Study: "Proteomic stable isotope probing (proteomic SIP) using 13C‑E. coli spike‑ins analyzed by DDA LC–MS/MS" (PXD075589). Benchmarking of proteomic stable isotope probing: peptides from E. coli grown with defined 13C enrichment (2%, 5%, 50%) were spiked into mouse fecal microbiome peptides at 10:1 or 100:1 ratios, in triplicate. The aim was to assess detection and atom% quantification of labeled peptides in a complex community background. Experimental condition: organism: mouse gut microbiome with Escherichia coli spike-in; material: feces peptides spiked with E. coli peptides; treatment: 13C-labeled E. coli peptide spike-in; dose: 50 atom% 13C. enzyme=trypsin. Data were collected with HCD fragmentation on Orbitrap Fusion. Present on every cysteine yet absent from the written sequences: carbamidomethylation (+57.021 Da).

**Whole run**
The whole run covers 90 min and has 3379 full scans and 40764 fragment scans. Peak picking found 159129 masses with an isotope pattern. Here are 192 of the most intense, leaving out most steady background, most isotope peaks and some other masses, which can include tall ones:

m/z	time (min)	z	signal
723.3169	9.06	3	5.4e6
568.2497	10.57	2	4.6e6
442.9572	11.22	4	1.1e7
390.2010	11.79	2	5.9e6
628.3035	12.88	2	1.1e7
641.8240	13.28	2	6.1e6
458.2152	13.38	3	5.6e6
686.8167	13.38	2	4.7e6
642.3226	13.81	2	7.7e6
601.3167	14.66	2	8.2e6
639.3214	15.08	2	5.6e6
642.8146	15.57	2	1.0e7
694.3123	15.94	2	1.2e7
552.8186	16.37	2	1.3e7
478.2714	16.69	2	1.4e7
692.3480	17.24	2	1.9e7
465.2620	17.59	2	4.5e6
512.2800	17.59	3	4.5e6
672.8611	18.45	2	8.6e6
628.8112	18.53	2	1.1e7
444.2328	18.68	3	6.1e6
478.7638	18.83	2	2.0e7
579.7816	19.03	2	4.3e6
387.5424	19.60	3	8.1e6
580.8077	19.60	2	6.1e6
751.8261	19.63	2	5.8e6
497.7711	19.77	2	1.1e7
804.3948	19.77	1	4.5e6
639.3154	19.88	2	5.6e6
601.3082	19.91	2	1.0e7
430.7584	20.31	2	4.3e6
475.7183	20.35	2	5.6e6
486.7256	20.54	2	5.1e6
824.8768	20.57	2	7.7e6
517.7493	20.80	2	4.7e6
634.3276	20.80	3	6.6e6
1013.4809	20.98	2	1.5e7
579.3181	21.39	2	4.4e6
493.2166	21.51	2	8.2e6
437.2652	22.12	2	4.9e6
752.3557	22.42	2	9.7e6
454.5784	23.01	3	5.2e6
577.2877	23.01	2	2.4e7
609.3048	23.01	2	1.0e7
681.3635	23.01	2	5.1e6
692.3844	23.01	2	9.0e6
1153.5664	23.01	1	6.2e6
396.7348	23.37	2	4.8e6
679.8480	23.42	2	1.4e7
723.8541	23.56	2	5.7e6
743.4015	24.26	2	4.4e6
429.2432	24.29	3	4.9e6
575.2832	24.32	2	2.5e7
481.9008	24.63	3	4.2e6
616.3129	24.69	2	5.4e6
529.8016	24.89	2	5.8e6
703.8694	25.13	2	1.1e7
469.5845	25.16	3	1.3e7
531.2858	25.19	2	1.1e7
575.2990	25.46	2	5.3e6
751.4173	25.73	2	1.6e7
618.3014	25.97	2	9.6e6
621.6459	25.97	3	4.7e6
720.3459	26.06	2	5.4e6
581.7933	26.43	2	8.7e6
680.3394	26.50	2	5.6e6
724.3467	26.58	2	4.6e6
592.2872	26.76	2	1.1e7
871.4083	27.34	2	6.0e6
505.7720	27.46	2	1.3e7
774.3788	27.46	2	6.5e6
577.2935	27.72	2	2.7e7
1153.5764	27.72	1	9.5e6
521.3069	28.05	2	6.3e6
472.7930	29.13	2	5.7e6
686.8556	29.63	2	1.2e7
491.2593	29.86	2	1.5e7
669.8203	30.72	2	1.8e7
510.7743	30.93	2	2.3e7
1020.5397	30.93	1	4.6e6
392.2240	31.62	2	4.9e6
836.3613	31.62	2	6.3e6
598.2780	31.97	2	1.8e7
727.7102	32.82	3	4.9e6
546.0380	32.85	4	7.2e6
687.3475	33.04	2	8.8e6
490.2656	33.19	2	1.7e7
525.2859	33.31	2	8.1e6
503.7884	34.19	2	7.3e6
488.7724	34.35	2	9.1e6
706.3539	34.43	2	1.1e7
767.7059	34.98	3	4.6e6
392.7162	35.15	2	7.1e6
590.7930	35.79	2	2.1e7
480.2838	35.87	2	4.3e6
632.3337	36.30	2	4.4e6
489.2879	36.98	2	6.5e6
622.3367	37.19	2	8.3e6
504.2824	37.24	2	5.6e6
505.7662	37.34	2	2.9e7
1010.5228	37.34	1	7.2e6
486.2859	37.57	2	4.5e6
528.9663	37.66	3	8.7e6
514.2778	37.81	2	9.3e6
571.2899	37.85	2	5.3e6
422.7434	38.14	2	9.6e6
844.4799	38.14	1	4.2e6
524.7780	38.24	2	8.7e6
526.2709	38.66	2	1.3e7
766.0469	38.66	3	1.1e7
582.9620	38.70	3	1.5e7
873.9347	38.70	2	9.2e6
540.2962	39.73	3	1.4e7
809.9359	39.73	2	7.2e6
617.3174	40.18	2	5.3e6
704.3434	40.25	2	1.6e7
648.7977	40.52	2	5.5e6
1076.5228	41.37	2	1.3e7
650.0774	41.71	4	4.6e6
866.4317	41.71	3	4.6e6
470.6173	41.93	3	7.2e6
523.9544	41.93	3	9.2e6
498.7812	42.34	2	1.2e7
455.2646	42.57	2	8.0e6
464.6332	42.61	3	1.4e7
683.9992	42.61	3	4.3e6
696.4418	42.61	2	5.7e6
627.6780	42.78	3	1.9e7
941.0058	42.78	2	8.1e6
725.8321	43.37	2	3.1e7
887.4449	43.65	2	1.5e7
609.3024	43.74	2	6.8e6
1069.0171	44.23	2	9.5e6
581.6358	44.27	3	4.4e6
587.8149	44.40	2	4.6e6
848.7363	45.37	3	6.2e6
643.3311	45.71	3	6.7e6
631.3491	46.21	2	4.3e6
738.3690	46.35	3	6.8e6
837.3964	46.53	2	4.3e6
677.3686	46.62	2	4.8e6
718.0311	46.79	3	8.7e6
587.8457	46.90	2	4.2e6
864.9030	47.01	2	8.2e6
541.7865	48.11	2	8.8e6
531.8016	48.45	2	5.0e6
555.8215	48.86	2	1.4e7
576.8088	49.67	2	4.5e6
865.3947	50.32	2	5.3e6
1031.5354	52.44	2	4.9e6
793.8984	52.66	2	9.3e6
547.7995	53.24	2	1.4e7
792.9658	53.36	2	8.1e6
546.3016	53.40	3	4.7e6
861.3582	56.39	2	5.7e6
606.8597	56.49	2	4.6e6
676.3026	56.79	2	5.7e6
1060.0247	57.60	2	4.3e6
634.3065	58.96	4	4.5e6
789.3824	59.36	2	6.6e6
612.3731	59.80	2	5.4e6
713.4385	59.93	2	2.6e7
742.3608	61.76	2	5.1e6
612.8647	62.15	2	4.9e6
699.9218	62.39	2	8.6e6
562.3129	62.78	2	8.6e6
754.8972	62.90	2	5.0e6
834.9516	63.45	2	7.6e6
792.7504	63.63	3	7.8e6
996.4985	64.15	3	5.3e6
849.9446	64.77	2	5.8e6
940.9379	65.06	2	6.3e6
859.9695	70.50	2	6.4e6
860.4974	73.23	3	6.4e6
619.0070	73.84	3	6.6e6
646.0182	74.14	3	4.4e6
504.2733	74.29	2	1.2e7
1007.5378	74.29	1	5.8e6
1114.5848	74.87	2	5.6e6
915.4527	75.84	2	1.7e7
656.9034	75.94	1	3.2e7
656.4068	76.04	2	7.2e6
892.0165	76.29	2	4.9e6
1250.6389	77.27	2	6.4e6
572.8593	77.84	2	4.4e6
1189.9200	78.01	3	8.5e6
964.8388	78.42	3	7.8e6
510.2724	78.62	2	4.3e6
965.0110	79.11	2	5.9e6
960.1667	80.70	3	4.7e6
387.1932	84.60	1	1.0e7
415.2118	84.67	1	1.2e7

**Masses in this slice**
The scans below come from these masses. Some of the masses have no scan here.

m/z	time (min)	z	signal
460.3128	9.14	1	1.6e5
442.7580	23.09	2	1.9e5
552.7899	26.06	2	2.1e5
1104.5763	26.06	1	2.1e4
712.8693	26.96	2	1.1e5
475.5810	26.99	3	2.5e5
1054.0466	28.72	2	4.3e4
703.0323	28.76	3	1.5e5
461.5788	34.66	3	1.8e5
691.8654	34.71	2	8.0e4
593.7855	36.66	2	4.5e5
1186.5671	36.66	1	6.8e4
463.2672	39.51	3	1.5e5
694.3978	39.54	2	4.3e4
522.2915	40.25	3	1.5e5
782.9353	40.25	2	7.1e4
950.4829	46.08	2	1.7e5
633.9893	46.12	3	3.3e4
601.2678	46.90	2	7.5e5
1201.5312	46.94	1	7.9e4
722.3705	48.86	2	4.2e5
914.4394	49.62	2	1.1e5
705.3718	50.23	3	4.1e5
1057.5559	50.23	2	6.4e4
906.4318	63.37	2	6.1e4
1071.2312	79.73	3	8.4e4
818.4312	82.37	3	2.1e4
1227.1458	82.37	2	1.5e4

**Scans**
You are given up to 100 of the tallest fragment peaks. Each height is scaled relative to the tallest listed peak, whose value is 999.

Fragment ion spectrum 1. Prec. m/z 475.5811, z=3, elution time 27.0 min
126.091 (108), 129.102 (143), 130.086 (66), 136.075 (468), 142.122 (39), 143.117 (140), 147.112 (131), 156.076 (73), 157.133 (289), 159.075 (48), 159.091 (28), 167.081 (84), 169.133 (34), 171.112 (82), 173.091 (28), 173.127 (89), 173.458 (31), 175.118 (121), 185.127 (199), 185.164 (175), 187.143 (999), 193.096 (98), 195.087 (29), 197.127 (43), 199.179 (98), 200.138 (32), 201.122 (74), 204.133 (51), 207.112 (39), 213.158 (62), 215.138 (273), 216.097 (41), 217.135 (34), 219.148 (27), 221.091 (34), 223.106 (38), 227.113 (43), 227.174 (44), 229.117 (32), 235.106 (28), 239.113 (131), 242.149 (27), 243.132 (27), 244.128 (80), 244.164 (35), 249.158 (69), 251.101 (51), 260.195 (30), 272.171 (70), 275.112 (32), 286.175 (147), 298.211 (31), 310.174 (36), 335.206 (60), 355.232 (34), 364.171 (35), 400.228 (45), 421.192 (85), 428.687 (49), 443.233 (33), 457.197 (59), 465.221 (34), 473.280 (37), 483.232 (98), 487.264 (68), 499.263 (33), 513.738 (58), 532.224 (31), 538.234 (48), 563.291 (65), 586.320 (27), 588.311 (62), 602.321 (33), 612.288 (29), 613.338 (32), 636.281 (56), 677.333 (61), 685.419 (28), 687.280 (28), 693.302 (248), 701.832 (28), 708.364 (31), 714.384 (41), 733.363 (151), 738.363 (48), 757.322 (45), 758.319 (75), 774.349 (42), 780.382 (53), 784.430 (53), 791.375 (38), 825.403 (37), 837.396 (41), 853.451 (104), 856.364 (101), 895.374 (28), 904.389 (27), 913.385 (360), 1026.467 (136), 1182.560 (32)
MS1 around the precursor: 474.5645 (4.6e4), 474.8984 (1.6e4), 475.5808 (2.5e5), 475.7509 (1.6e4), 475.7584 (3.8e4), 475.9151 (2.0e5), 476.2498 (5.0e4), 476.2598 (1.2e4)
Top candidate: TIAIIGYGSQGHAH 0.99
What each peak is: [(136.075, "immonium Y"), (143.117, "IG-28 internal"), (156.076, "y1"), (157.133, "IA-28 internal"), (171.112, "IG internal"), (185.127, "IA internal"), (187.143, "a2"), (193.096, "GY-28 internal"), (195.087, "GH internal"), (197.127, "b2-18"), (199.179, "II-28 internal"), (215.138, "b2"), (216.097, "SQ internal"), (221.091, "GY internal"), (227.113, "y2"), (227.174, "II internal"), (286.175, "b3"), (298.211, "IAI internal"), (355.232, "AIIG internal"), (364.171, "y3"), (421.192, "y4"), (428.687, "y8^2"), (457.197, "y9^2"), (513.738, "y10^2"), (532.224, "y5-17"), (636.281, "y6"), (693.302, "y7"), (856.364, "y8"), (895.374, "y9-18"), (913.385, "y9"), (1026.467, "y10")]

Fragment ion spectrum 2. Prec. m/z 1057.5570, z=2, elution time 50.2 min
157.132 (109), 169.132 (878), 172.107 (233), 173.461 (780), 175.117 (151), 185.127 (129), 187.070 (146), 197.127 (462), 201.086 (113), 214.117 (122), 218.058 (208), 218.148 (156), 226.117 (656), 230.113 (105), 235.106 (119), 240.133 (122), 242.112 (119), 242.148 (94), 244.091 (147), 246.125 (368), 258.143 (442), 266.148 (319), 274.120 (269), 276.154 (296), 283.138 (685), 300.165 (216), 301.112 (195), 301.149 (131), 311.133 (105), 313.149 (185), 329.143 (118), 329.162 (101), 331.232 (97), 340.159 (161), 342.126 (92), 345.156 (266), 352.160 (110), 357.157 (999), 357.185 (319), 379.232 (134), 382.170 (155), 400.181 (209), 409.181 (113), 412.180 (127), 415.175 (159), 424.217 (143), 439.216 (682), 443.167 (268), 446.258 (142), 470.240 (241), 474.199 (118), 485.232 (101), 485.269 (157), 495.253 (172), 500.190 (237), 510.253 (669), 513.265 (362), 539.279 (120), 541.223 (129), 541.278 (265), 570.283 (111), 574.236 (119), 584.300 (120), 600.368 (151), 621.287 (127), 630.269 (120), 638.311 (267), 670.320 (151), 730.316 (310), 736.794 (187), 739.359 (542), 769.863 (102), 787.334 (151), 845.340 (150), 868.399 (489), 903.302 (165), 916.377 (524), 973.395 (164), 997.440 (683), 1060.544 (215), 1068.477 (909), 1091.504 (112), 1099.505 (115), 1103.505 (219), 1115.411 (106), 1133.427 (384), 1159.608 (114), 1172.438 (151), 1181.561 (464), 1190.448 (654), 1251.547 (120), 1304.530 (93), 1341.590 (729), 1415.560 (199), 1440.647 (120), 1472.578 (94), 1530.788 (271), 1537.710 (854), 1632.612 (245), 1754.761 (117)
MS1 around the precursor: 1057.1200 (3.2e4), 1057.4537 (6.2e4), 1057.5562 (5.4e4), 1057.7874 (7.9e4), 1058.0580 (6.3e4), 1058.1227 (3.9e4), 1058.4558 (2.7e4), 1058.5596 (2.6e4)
Top candidate: ALGENVGNSLVEEDKIDLAK 0.90
What each peak is: [(157.132, "a2"), (185.127, "b2"), (218.148, "y2"), (242.148, "b3"), (331.232, "y3"), (446.258, "y4"), (485.232, "b5"), (584.300, "b6"), (769.863, "b15-17^2"), (1060.544, "y9"), (1159.608, "y10"), (1530.788, "y14")]
Looks chimeric with: APGSSLGCGEGCGPQGCPVCLAEETQAYEK/3 at m/z 1057.12, with b3 226.117, y2 276.154, b4 313.149, b5 400.181, y3 439.216, y4 510.253, b6 513.265, b7 570.283, y5 638.311, b8 730.316, y6 739.359, b9 787.334, y7 868.399, b10 916.377, b11 973.395, y8 997.440, y9 1068.477, b12 1133.427, y10 1181.561, b13 1190.448, y11 1341.590, b15 1415.560, y12 1440.647, b16 1472.578, y13 1537.710, b17 1632.612, y15 1754.761

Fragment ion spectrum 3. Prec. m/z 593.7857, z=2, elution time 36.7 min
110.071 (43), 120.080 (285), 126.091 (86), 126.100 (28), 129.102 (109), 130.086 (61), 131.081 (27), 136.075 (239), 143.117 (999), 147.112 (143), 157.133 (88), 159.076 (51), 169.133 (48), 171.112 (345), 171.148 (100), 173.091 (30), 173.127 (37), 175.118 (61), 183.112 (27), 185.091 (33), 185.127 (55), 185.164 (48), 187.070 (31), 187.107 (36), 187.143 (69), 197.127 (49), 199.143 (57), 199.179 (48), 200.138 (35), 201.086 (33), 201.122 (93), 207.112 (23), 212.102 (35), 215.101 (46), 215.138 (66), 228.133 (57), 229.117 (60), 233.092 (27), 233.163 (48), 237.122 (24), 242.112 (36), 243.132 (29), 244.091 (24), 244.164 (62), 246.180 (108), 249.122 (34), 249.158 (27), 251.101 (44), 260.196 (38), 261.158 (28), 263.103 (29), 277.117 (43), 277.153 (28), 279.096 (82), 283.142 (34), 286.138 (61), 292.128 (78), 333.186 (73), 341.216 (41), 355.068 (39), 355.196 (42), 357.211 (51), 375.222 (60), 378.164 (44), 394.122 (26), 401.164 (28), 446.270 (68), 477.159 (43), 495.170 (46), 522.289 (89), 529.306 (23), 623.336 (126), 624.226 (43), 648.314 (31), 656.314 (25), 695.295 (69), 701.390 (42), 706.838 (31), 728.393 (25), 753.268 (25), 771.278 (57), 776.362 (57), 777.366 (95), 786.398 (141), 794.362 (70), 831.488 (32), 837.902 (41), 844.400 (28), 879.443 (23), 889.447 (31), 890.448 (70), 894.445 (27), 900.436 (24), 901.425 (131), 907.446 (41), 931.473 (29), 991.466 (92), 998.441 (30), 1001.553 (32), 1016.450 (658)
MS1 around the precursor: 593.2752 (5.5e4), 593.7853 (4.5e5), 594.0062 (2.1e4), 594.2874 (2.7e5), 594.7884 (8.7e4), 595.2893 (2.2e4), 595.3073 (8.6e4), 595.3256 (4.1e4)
Top candidate: AVDDYTFEVK 0.99
What each peak is: [(120.080, "immonium F"), (129.102, "y1-18"), (130.086, "y1-17"), (136.075, "immonium Y"), (143.117, "a2"), (147.112, "y1"), (171.112, "b2"), (187.107, "VD-28 internal"), (201.122, "EV-28 internal"), (215.101, "VD internal"), (229.117, "EV internal"), (246.180, "y2"), (249.122, "TF internal"), (251.101, "DY-28 internal"), (277.117, "FE internal"), (279.096, "DY internal"), (286.138, "b3"), (357.211, "y3-18"), (375.222, "y3"), (378.164, "TFE internal"), (394.122, "DDY internal"), (401.164, "b4"), (495.170, "DDYT internal"), (522.289, "y4"), (623.336, "y5"), (786.398, "y6"), (901.425, "y7"), (998.441, "y8-18"), (1016.450, "y8")]

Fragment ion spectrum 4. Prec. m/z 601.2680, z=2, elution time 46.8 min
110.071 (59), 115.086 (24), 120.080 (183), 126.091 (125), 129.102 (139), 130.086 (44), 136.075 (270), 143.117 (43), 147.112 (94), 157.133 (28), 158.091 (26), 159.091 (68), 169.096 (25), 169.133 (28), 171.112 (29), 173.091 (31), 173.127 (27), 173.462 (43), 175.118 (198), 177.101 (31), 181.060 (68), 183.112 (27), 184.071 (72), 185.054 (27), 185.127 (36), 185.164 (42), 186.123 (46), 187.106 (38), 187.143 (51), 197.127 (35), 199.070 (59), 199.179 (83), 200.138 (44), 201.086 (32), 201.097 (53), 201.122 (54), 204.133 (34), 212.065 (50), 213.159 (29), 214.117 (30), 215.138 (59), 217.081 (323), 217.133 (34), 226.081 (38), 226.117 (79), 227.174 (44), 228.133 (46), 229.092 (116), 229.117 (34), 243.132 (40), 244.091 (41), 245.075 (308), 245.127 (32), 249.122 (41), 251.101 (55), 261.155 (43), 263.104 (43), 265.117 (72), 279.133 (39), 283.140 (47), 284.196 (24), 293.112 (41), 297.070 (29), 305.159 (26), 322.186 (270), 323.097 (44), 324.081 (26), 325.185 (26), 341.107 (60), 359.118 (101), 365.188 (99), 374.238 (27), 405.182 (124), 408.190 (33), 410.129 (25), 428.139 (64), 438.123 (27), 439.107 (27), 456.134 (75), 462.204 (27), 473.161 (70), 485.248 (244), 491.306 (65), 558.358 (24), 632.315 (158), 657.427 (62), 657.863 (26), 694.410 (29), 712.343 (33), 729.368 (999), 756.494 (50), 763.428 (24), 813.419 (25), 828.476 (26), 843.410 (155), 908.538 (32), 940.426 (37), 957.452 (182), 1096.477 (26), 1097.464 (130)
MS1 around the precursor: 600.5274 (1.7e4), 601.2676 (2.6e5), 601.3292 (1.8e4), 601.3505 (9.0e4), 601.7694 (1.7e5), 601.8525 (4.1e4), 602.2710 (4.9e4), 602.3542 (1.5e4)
Top candidate: DENNPFYFR 0.99
What each peak is: [(120.080, "immonium F"), (136.075, "immonium Y"), (158.091, "y1-17"), (175.118, "y1"), (201.097, "NN-28 internal"), (217.081, "a2"), (217.133, "PF-28 internal"), (226.081, "EN-18 internal"), (229.092, "NN internal"), (244.091, "EN internal"), (245.075, "b2"), (245.127, "PF internal"), (305.159, "y2-17"), (322.186, "y2"), (341.107, "b3-18"), (359.118, "b3"), (365.188, "y5^2"), (408.190, "PFY internal"), (456.134, "b4-17"), (473.161, "b4"), (485.248, "y3"), (632.315, "y4"), (712.343, "y5-17"), (729.368, "y5"), (843.410, "y6"), (940.426, "y7-17"), (957.452, "y7")]

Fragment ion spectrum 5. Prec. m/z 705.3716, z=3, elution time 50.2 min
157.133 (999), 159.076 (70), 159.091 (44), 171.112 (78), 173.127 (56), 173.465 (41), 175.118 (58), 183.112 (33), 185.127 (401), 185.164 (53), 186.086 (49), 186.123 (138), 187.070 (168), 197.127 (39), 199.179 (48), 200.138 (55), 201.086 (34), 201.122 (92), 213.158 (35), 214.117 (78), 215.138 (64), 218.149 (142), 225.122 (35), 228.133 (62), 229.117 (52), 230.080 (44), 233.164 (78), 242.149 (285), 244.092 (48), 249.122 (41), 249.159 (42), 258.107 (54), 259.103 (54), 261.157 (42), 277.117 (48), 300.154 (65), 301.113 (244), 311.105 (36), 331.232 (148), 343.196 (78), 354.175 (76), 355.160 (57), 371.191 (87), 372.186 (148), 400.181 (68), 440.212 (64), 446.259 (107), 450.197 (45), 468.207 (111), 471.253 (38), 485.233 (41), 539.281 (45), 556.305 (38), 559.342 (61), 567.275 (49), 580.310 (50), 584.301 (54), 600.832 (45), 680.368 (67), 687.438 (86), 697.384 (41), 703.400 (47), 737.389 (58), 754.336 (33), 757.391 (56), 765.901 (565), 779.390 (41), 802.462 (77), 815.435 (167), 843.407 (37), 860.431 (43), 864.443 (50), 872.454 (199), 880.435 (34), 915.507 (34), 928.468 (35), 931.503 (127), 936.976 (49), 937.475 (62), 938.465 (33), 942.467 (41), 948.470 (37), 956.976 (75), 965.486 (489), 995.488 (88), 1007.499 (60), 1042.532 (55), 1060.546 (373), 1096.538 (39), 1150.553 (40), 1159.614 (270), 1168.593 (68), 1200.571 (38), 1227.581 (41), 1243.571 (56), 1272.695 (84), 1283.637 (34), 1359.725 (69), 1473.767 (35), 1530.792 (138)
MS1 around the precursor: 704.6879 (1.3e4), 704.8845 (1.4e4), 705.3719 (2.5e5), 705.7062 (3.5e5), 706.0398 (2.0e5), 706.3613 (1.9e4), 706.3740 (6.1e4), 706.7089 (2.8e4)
Same neutral mass as scan 2, in a different charge state and at about the same time. The peaks in common include that scan's b5, b6, y2, y3, y4, y9, y10 and y14.
Top candidate: ALGENVGNSLVEEDKIDLAK 0.99
What each peak is: [(157.133, "a2"), (159.076, "GE-28 internal"), (171.112, "LG internal"), (185.127, "b2"), (185.164, "LV-28 internal"), (186.123, "NV-28 internal"), (187.070, "GE internal"), (200.138, "y2-18"), (201.122, "y2-17"), (213.158, "LV internal"), (214.117, "NV internal"), (218.149, "y2"), (229.117, "VE internal"), (242.149, "b3"), (244.092, "EN internal"), (259.103, "GNS internal"), (300.154, "LGE internal"), (301.113, "GEN internal"), (331.232, "y3"), (343.196, "a4"), (371.191, "b4"), (372.186, "GNSL internal"), (400.181, "GENV internal"), (446.259, "y4"), (468.207, "b5-17"), (485.233, "b5"), (556.305, "a6"), (559.342, "y5"), (567.275, "b6-17"), (580.310, "y10^2"), (584.301, "b6"), (680.368, "y12^2"), (687.438, "y6"), (737.389, "y13^2"), (757.391, "y14-17^2"), (765.901, "y14^2"), (802.462, "y7"), (815.435, "y15^2"), (872.454, "y16^2"), (928.468, "y17-17^2"), (931.503, "y8"), (936.976, "y17^2"), (937.475, "b10-18"), (956.976, "y18-17^2"), (965.486, "y18^2"), (1042.532, "y9-18"), (1060.546, "y9"), (1159.614, "y10"), (1272.695, "y11"), (1359.725, "y12"), (1473.767, "y13"), (1530.792, "y14")]

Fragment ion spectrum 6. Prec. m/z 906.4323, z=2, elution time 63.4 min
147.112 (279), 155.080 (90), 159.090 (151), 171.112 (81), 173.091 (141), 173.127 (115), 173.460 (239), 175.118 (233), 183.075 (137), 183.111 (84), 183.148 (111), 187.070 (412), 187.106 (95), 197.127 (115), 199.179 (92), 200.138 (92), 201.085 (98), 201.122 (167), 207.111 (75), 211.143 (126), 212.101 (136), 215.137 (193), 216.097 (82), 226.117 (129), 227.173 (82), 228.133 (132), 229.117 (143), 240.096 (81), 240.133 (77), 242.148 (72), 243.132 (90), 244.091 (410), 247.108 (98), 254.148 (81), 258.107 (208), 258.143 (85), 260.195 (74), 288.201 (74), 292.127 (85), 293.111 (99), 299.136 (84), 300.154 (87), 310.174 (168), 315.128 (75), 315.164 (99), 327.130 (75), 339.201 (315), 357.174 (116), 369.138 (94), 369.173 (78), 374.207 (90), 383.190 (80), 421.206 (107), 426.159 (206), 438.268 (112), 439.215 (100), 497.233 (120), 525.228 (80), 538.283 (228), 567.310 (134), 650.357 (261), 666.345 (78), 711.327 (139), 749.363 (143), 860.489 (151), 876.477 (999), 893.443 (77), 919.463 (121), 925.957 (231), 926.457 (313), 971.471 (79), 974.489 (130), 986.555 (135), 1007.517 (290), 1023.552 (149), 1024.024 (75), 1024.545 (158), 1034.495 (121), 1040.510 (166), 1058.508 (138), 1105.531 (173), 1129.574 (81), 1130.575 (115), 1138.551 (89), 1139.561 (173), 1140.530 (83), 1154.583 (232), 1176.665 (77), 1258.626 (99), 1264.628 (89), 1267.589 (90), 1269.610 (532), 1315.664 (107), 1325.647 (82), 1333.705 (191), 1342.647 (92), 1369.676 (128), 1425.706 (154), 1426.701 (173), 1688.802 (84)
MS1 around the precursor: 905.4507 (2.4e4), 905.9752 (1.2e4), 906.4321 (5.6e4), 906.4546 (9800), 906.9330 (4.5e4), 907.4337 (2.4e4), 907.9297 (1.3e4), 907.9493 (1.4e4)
Top candidate: EAGEGVDFMPLQVEYK 0.99
What each peak is: [(147.112, "y1"), (173.091, "a2"), (183.075, "b2-18"), (201.085, "b2"), (240.096, "b3-18"), (244.091, "GEG internal"), (258.107, "b3"), (310.174, "y2"), (315.128, "AGEG internal"), (339.201, "PLQ internal"), (357.174, "QVE internal"), (369.138, "b4-18"), (421.206, "y3-18"), (426.159, "b5-18"), (438.268, "PLQV internal"), (439.215, "y3"), (525.228, "b6-18"), (538.283, "y4"), (567.310, "PLQVE internal"), (666.345, "y5"), (876.477, "y7"), (1007.517, "y8"), (1154.583, "y9"), (1269.610, "y10"), (1425.706, "y12"), (1426.701, "y12 M+1")]

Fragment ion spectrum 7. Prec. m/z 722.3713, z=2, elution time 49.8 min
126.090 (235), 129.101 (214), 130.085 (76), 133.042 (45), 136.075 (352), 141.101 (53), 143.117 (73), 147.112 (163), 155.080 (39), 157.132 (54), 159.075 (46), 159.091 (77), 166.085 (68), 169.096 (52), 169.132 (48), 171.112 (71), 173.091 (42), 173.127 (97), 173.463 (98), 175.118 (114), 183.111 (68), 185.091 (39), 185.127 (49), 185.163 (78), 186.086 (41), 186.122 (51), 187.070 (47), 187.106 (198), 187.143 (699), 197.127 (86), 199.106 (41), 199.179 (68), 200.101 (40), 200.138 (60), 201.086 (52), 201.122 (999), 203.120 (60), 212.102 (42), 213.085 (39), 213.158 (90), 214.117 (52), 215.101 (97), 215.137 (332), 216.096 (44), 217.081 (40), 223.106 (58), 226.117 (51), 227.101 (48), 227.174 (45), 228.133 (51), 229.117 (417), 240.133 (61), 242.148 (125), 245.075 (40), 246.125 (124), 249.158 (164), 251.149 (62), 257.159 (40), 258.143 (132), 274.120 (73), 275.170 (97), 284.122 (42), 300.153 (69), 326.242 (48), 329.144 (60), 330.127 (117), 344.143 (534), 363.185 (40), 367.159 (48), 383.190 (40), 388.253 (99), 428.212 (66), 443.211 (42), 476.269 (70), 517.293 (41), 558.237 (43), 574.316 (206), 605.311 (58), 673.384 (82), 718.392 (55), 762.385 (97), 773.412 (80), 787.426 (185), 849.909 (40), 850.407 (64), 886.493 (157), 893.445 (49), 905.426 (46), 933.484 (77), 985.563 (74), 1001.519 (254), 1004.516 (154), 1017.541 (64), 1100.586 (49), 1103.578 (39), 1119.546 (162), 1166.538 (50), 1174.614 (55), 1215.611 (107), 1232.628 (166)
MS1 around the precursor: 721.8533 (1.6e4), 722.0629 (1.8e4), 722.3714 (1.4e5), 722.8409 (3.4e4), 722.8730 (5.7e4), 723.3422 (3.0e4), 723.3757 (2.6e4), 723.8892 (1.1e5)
Top candidate: DIDVDVNVGEIQK 0.99
What each peak is: [(129.101, "y1-18"), (130.085, "y1-17"), (147.112, "y1"), (201.122, "a2"), (229.117, "b2"), (257.159, "y2-18"), (258.143, "y2-17"), (275.170, "y2"), (300.153, "GEI internal"), (329.144, "DVN internal"), (330.127, "DVD internal"), (344.143, "b3"), (388.253, "y3"), (428.212, "VDVN internal"), (443.211, "b4"), (517.293, "y4"), (558.237, "b5"), (574.316, "y5"), (673.384, "y6"), (787.426, "y7"), (886.493, "y8"), (1001.519, "y9"), (1100.586, "y10"), (1215.611, "y11")]

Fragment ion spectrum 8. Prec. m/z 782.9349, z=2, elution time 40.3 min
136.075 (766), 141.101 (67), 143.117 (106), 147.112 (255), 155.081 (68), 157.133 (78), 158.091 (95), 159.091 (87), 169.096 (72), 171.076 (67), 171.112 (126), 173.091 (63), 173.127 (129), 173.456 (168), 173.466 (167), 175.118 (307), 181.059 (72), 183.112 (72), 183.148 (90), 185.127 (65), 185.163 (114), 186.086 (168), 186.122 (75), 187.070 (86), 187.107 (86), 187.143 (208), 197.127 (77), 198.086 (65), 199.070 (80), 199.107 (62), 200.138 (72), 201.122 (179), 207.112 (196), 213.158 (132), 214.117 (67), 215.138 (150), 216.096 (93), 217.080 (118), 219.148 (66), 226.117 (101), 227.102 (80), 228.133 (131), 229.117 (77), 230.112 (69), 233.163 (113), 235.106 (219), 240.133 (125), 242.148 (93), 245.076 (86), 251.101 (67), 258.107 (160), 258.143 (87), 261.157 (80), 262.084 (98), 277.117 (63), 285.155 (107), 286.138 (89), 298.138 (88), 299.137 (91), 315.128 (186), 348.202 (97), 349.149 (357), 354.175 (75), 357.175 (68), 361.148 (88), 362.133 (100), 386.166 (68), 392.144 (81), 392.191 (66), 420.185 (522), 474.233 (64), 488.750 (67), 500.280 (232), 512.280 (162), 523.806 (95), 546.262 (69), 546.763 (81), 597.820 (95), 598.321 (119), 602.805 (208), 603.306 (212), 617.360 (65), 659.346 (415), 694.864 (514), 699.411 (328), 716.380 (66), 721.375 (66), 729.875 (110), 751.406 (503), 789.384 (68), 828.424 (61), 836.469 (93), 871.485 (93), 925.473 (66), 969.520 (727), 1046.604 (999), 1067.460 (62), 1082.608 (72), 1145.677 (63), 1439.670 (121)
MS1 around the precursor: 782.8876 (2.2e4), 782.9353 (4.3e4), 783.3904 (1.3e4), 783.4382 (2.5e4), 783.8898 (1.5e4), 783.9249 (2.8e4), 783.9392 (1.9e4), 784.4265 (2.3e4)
Top candidate: SFNAVPLHPNTVLR 0.99
What each peak is: [(158.091, "y1-17"), (175.118, "y1"), (207.112, "a2"), (235.106, "b2"), (285.155, "NAV internal"), (348.202, "PLH internal"), (349.149, "b3"), (392.191, "a4"), (420.185, "b4"), (523.806, "y9^2"), (699.411, "y6"), (836.469, "y7"), (1046.604, "y9"), (1145.677, "y10")]

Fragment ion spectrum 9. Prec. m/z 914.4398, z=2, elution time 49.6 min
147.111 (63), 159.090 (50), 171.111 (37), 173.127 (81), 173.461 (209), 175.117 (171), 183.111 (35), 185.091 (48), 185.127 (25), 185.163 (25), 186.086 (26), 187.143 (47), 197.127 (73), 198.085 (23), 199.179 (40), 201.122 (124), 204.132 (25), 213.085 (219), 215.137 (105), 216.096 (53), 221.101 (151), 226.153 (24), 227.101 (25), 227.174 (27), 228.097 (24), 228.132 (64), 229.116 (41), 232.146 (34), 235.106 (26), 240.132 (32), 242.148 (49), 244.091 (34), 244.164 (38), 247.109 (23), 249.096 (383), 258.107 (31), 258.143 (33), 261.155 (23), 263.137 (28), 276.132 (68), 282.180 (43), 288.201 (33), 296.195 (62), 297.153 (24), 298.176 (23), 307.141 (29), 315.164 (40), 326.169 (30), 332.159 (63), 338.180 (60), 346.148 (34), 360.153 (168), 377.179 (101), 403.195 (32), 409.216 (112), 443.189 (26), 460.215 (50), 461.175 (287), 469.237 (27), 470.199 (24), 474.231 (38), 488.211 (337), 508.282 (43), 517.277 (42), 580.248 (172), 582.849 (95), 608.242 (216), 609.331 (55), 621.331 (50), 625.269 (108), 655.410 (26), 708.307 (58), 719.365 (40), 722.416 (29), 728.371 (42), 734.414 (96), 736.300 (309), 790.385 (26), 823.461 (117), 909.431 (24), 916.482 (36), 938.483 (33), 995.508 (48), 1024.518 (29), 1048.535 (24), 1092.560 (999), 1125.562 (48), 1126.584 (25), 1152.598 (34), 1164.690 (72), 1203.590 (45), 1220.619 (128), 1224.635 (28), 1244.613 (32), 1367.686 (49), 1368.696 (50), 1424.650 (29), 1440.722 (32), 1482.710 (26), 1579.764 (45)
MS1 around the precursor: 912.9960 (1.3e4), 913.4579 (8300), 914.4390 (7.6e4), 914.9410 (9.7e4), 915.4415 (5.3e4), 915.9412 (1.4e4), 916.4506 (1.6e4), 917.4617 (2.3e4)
Top candidate: [Gln->pyro-Glu]-QHPDFQPGDTITVAYR 0.99
What each peak is: [(171.111, "VA internal"), (173.127, "TV-28 internal"), (175.117, "y1"), (183.111, "TV-18 internal"), (185.091, "PD-28 internal"), (187.143, "TI-28 internal"), (197.127, "TI-18 internal"), (201.122, "TV internal"), (213.085, "PD internal"), (215.137, "TI internal"), (221.101, "a2"), (235.106, "AY internal"), (249.096, "b2"), (276.132, "FQ internal"), (338.180, "y2"), (346.148, "b3"), (360.153, "PDF internal"), (409.216, "y3"), (461.175, "b4"), (488.211, "PDFQ internal"), (508.282, "y4"), (580.248, "a5"), (608.242, "b5"), (609.331, "y5"), (708.307, "a6"), (722.416, "y6"), (736.300, "b6"), (790.385, "y14^2"), (823.461, "y7"), (938.483, "y8"), (995.508, "y9"), (1092.560, "y10"), (1203.590, "y11-17"), (1220.619, "y11"), (1367.686, "y12"), (1368.696, "y12 M+1"), (1482.710, "y13"), (1579.764, "y14")]

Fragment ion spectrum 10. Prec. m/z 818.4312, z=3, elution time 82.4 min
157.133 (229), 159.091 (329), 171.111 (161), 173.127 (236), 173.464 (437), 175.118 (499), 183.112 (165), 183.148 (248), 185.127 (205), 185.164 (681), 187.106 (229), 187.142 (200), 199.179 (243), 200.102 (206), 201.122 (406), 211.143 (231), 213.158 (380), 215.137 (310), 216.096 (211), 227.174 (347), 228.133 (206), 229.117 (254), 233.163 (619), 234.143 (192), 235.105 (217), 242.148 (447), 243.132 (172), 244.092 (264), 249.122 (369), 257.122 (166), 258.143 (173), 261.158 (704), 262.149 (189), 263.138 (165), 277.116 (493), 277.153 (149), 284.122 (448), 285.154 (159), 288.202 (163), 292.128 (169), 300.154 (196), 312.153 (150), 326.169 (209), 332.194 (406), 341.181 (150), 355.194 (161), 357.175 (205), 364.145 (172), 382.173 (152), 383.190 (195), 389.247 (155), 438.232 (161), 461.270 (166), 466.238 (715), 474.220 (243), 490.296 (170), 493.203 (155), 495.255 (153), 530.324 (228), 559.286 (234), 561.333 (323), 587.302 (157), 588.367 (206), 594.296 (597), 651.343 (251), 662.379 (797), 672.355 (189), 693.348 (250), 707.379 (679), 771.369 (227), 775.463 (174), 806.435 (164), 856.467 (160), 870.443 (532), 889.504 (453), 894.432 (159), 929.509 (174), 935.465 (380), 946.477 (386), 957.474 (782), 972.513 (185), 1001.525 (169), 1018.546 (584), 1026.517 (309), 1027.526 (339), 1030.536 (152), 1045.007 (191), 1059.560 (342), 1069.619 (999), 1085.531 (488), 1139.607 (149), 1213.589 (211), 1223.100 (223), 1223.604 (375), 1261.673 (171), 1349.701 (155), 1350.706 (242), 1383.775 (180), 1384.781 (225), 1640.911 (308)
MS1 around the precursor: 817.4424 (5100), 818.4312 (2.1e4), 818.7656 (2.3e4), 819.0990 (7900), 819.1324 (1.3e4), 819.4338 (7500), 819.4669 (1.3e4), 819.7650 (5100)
Top candidate: LYAYGVENPIMAIENLTATTLR 0.90
What each peak is: [(175.118, "y1"), (277.153, "b2"), (288.202, "y2"), (389.247, "y3"), (490.296, "y4"), (561.333, "y5"), (662.379, "y6"), (775.463, "y7"), (889.504, "y8"), (1001.525, "y9-17"), (1018.546, "y9")]

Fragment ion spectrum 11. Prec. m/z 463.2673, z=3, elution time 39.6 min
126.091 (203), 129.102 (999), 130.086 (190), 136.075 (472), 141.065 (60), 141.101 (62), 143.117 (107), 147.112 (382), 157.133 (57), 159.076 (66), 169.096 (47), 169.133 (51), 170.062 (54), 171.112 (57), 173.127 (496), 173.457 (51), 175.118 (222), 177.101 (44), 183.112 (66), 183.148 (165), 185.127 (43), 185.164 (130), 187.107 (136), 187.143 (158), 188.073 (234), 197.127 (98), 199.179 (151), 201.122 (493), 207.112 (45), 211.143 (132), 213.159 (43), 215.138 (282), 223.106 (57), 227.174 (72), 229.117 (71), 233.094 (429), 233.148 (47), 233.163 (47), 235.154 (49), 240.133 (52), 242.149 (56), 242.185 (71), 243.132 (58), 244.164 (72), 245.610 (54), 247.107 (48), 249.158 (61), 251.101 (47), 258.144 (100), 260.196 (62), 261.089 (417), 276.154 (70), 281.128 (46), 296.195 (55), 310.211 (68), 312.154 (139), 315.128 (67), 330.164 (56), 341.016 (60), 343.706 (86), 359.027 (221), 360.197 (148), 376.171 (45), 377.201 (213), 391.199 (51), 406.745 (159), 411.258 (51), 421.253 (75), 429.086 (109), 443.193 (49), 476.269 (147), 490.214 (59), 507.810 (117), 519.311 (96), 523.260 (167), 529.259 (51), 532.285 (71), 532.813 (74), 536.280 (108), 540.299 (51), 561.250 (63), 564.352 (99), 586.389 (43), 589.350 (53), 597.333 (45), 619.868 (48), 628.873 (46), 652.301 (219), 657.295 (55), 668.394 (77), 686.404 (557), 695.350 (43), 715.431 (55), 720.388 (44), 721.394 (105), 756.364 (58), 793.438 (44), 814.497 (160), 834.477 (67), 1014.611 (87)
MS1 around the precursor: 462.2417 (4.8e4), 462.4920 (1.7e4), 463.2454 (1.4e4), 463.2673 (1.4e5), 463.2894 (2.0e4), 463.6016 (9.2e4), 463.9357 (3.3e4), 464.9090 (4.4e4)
Top candidate: MEISIKPIVTEK 0.99
What each peak is: [(129.102, "y1-18"), (130.086, "y1-17"), (147.112, "y1"), (233.094, "a2"), (258.144, "y2-18"), (261.089, "b2"), (276.154, "y2"), (310.211, "PIV internal"), (312.154, "EIS-18 internal"), (330.164, "EIS internal"), (343.706, "y6^2"), (377.201, "y3"), (411.258, "PIVT internal"), (443.193, "b4-18"), (476.269, "y4"), (507.810, "y9^2"), (540.299, "PIVTE internal"), (564.352, "y10^2"), (589.350, "y5"), (619.868, "y11-18^2"), (628.873, "y11^2"), (668.394, "y6-18"), (686.404, "y6"), (814.497, "y7"), (1014.611, "y9")]

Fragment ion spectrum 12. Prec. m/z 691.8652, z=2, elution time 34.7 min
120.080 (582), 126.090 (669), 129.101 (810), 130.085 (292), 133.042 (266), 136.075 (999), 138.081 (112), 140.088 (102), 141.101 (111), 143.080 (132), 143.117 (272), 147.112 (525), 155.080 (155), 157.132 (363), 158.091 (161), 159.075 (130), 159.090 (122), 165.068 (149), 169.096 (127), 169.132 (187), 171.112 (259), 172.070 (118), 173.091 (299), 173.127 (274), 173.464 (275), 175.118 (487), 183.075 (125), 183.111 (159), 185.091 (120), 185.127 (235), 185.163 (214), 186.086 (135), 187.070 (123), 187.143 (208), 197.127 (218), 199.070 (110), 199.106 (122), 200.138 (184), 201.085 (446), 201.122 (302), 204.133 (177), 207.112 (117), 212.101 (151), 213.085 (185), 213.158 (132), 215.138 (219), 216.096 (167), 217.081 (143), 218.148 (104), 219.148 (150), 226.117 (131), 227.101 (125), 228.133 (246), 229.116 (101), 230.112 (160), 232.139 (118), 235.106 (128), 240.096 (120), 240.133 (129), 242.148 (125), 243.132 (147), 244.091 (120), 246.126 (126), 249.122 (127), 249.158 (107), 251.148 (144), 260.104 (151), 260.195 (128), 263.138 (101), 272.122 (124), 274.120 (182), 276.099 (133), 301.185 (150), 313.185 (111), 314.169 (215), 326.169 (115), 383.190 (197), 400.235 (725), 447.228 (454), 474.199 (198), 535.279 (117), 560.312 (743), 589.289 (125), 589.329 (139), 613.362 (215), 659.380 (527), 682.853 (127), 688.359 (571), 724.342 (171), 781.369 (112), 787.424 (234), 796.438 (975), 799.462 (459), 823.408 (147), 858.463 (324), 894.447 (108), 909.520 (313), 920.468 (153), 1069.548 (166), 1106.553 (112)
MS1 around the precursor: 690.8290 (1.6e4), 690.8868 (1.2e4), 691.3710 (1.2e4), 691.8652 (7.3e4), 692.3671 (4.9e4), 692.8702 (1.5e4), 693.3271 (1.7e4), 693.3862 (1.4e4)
Top candidate: EALCIHVLGGTGR 0.99
What each peak is: [(133.042, "immonium C(cam)"), (158.091, "y1-17"), (173.091, "a2"), (175.118, "y1"), (183.075, "b2-18"), (201.085, "b2"), (216.096, "GGT internal"), (228.133, "LGG internal"), (232.139, "y2"), (314.169, "b3"), (447.228, "y5"), (474.199, "b4"), (535.279, "y10^2"), (560.312, "y6"), (659.380, "y7"), (682.853, "prec-18^2"), (724.342, "b6"), (796.438, "y8"), (823.408, "b7"), (909.520, "y9"), (1069.548, "y10")]

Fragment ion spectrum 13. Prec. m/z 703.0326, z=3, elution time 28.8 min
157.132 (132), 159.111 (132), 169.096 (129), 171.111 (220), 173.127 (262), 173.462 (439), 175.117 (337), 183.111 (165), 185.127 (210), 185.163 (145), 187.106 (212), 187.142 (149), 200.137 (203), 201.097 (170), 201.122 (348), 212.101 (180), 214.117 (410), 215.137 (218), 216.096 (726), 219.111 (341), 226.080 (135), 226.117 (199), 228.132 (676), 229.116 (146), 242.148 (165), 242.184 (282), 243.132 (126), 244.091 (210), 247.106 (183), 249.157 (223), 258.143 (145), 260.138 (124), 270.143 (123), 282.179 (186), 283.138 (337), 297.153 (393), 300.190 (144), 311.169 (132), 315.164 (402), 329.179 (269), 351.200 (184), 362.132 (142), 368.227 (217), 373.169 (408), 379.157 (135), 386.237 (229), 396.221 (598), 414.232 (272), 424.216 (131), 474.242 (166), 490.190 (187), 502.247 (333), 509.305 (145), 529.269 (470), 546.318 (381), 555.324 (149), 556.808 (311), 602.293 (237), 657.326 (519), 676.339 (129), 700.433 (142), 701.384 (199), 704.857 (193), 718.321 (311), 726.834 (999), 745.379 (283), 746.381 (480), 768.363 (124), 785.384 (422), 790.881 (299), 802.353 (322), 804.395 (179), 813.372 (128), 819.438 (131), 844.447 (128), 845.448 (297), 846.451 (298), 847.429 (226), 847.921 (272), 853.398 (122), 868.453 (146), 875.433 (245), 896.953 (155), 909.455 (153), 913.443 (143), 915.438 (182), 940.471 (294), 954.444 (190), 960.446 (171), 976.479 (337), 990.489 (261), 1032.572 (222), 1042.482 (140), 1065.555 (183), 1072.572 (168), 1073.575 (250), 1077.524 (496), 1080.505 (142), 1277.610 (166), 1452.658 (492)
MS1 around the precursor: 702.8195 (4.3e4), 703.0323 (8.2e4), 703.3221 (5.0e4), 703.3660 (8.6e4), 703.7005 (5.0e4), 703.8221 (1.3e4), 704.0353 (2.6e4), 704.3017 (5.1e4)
Top candidate: GGLSVIKPPTDEQQQRPQE 0.99
What each peak is: [(200.137, "a3"), (228.132, "b3"), (258.143, "GLS internal"), (282.179, "LSV-18 internal"), (297.153, "b4-18"), (300.190, "LSV internal"), (315.164, "b4"), (373.169, "y3"), (386.237, "a5"), (396.221, "b5-18"), (414.232, "b5"), (509.305, "b6-18"), (529.269, "y4"), (657.326, "y5"), (718.321, "y12-17^2"), (726.834, "y12^2"), (768.363, "y6-17"), (785.384, "y6"), (790.881, "y13^2"), (847.429, "y14^2"), (896.953, "y15^2"), (913.443, "y7"), (940.471, "y16^2"), (1042.482, "y8"), (1452.658, "y12")]

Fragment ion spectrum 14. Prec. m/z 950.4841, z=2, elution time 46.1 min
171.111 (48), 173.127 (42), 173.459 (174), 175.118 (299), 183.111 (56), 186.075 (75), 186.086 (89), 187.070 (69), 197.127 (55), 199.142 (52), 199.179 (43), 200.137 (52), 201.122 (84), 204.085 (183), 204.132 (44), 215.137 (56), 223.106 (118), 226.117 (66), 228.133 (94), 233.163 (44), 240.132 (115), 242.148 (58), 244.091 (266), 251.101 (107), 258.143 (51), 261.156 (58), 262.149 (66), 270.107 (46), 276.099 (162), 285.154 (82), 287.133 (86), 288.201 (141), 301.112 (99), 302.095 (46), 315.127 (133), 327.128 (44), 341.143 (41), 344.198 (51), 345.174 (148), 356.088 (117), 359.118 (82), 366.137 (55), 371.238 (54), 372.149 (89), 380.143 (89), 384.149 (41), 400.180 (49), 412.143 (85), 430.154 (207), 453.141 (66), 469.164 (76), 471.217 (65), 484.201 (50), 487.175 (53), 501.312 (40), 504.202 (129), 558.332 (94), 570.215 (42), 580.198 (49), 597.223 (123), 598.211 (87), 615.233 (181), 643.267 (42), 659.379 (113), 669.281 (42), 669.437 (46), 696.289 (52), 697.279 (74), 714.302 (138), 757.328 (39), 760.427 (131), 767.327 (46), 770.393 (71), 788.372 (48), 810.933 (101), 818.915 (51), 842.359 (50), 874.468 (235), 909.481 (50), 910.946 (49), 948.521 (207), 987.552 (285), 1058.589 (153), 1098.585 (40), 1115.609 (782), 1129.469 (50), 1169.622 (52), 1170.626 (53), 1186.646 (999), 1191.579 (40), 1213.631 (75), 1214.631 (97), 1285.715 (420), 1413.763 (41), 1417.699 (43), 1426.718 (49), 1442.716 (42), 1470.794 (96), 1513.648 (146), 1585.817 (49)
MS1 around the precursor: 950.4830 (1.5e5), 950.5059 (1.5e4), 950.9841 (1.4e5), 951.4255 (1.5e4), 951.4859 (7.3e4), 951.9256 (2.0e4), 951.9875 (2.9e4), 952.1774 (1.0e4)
Top candidate: AGDADGQVAGALNTTGNVLR 0.99
What each peak is: [(171.111, "VA internal"), (175.118, "y1"), (186.086, "GQ internal"), (187.070, "DA internal"), (200.137, "QV-28 internal"), (228.133, "QV internal"), (242.148, "GAL internal"), (244.091, "b3"), (285.154, "GQV internal"), (287.133, "a4"), (288.201, "y2"), (301.112, "DGQ internal"), (302.095, "DAD internal"), (315.127, "b4"), (359.118, "GDAD internal"), (372.149, "ADGQ internal"), (400.180, "DGQV internal"), (412.143, "b5-18"), (430.154, "b5"), (469.164, "b6-18"), (487.175, "b6"), (501.312, "y4"), (558.332, "y5"), (597.223, "b7-18"), (598.211, "b7-17"), (615.233, "b7"), (659.379, "y6"), (696.289, "b8-18"), (697.279, "b8-17"), (714.302, "b8"), (760.427, "y7"), (767.327, "b9-18"), (842.359, "b10"), (874.468, "y8"), (987.552, "y9"), (1058.589, "y10"), (1098.585, "y11-17"), (1115.609, "y11"), (1169.622, "y12-17"), (1170.626, "y12-17 M+1"), (1186.646, "y12"), (1285.715, "y13"), (1413.763, "y14"), (1470.794, "y15"), (1585.817, "y16")]

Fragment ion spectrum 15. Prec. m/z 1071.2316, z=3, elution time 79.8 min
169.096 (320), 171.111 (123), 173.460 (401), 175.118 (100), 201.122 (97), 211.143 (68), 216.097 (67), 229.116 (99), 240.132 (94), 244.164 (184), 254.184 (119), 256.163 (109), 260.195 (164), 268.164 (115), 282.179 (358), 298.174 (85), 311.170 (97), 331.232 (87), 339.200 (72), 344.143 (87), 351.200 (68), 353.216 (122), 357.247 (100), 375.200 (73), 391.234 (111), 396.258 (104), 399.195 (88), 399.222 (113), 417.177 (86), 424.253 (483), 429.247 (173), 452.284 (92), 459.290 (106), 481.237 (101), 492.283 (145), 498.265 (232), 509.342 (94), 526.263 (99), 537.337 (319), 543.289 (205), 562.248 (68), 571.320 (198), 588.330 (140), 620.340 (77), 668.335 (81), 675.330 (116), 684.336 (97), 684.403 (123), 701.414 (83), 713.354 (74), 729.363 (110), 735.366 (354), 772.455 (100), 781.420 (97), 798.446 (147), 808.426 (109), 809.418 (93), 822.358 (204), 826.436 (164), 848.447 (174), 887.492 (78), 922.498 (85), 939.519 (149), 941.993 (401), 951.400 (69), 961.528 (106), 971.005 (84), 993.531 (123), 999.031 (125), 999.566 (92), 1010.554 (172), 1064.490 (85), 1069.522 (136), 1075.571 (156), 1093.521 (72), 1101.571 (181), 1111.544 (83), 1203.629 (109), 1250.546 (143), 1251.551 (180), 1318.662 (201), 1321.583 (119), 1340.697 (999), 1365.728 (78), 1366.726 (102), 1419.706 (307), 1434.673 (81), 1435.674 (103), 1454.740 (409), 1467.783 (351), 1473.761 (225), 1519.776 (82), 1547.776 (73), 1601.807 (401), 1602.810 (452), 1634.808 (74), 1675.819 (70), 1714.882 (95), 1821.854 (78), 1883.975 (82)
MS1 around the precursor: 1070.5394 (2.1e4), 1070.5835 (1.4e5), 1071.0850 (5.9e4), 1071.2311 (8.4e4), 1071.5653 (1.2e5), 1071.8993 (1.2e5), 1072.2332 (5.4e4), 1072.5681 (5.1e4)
Top candidate: AVNNVNTIIAPAVIGMDVTDQNLIDQTMLK 0.99
What each peak is: [(171.111, "b2"), (240.132, "APA internal"), (260.195, "y2"), (268.164, "PAV internal"), (282.179, "IAP internal"), (339.200, "APAV internal"), (353.216, "IAPA internal"), (391.234, "y3"), (399.195, "b4"), (417.177, "IGMD internal"), (481.237, "b5-17"), (492.283, "y4"), (498.265, "b5"), (620.340, "y5"), (713.354, "b7"), (735.366, "y6"), (798.446, "a8"), (808.426, "b8-18"), (809.418, "b8-17"), (826.436, "b8"), (848.447, "y7"), (922.498, "b9-17"), (939.519, "b9"), (961.528, "y8"), (993.531, "b10-17"), (1010.554, "b10"), (1075.571, "y9"), (1203.629, "y10"), (1318.662, "y11"), (1419.706, "y12"), (1821.854, "y16")]

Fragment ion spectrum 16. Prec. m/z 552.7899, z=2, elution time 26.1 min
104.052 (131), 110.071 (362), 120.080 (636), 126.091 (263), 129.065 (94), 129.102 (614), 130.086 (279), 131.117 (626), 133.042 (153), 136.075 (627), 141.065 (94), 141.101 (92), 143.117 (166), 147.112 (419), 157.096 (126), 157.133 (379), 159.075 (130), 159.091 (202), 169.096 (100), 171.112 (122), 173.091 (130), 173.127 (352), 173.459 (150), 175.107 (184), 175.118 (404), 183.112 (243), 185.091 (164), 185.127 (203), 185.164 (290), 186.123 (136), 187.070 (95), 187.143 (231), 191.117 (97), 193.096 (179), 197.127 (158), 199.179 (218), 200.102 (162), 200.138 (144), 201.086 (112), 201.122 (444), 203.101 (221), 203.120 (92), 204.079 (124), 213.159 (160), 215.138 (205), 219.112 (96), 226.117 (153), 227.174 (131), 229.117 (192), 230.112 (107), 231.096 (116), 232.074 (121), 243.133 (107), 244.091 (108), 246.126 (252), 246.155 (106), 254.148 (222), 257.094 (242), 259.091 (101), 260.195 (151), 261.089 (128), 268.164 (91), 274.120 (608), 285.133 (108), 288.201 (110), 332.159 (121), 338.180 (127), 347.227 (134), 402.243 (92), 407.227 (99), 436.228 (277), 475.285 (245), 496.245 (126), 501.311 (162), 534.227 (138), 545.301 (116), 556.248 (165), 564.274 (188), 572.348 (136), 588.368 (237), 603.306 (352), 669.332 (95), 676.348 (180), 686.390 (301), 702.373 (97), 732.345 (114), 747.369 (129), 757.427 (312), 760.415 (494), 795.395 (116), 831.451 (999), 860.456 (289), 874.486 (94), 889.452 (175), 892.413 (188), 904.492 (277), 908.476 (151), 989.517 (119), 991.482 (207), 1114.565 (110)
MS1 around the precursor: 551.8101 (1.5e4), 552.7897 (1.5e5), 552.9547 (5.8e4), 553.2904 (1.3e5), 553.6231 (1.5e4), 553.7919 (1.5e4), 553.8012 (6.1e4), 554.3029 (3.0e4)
Top candidate: LCAGDIGATVK 0.99
What each peak is: [(129.102, "y1-18"), (130.086, "y1-17"), (133.042, "immonium C(cam)"), (147.112, "y1"), (246.126, "a2"), (274.120, "b2"), (347.227, "y3"), (407.227, "y9-18^2"), (475.285, "y5"), (496.245, "y10^2"), (588.368, "y6"), (760.415, "y8"), (831.451, "y9"), (991.482, "y10")]
Looks chimeric with: HFGDVLQPAKPEYR/3 at m/z 552.96, with y1 175.118, b2 285.133, y2 338.180, b5 556.248, y4 564.274, b6 669.332, y7 860.456

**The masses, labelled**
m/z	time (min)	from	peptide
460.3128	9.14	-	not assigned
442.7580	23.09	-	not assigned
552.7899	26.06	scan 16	LCAGDIGATVK
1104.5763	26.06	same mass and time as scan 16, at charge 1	LCAGDIGATVK
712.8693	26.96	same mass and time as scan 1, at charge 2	TIAIIGYGSQGHAH
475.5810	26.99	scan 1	TIAIIGYGSQGHAH
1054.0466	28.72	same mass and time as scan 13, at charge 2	GGLSVIKPPTDEQQQRPQE
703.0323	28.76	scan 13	GGLSVIKPPTDEQQQRPQE
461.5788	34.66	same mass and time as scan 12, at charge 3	EALCIHVLGGTGR
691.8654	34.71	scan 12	EALCIHVLGGTGR
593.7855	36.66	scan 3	AVDDYTFEVK
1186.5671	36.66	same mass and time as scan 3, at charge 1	AVDDYTFEVK
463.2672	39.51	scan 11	MEISIKPIVTEK
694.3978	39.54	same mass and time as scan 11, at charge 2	MEISIKPIVTEK
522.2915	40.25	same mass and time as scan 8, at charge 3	SFNAVPLHPNTVLR
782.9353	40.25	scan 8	SFNAVPLHPNTVLR
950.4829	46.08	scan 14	AGDADGQVAGALNTTGNVLR
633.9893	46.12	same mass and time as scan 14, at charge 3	AGDADGQVAGALNTTGNVLR
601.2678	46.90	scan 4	DENNPFYFR
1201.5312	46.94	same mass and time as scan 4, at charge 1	DENNPFYFR
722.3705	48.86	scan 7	DIDVDVNVGEIQK
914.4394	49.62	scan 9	[Gln->pyro-Glu]-QHPDFQPGDTITVAYR
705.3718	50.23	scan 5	ALGENVGNSLVEEDKIDLAK
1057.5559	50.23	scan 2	ALGENVGNSLVEEDKIDLAK
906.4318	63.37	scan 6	EAGEGVDFMPLQVEYK
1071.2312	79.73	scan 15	AVNNVNTIIAPAVIGMDVTDQNLIDQTMLK
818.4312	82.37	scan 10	LYAYGVENPIMAIENLTATTLR
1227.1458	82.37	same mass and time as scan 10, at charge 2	LYAYGVENPIMAIENLTATTLR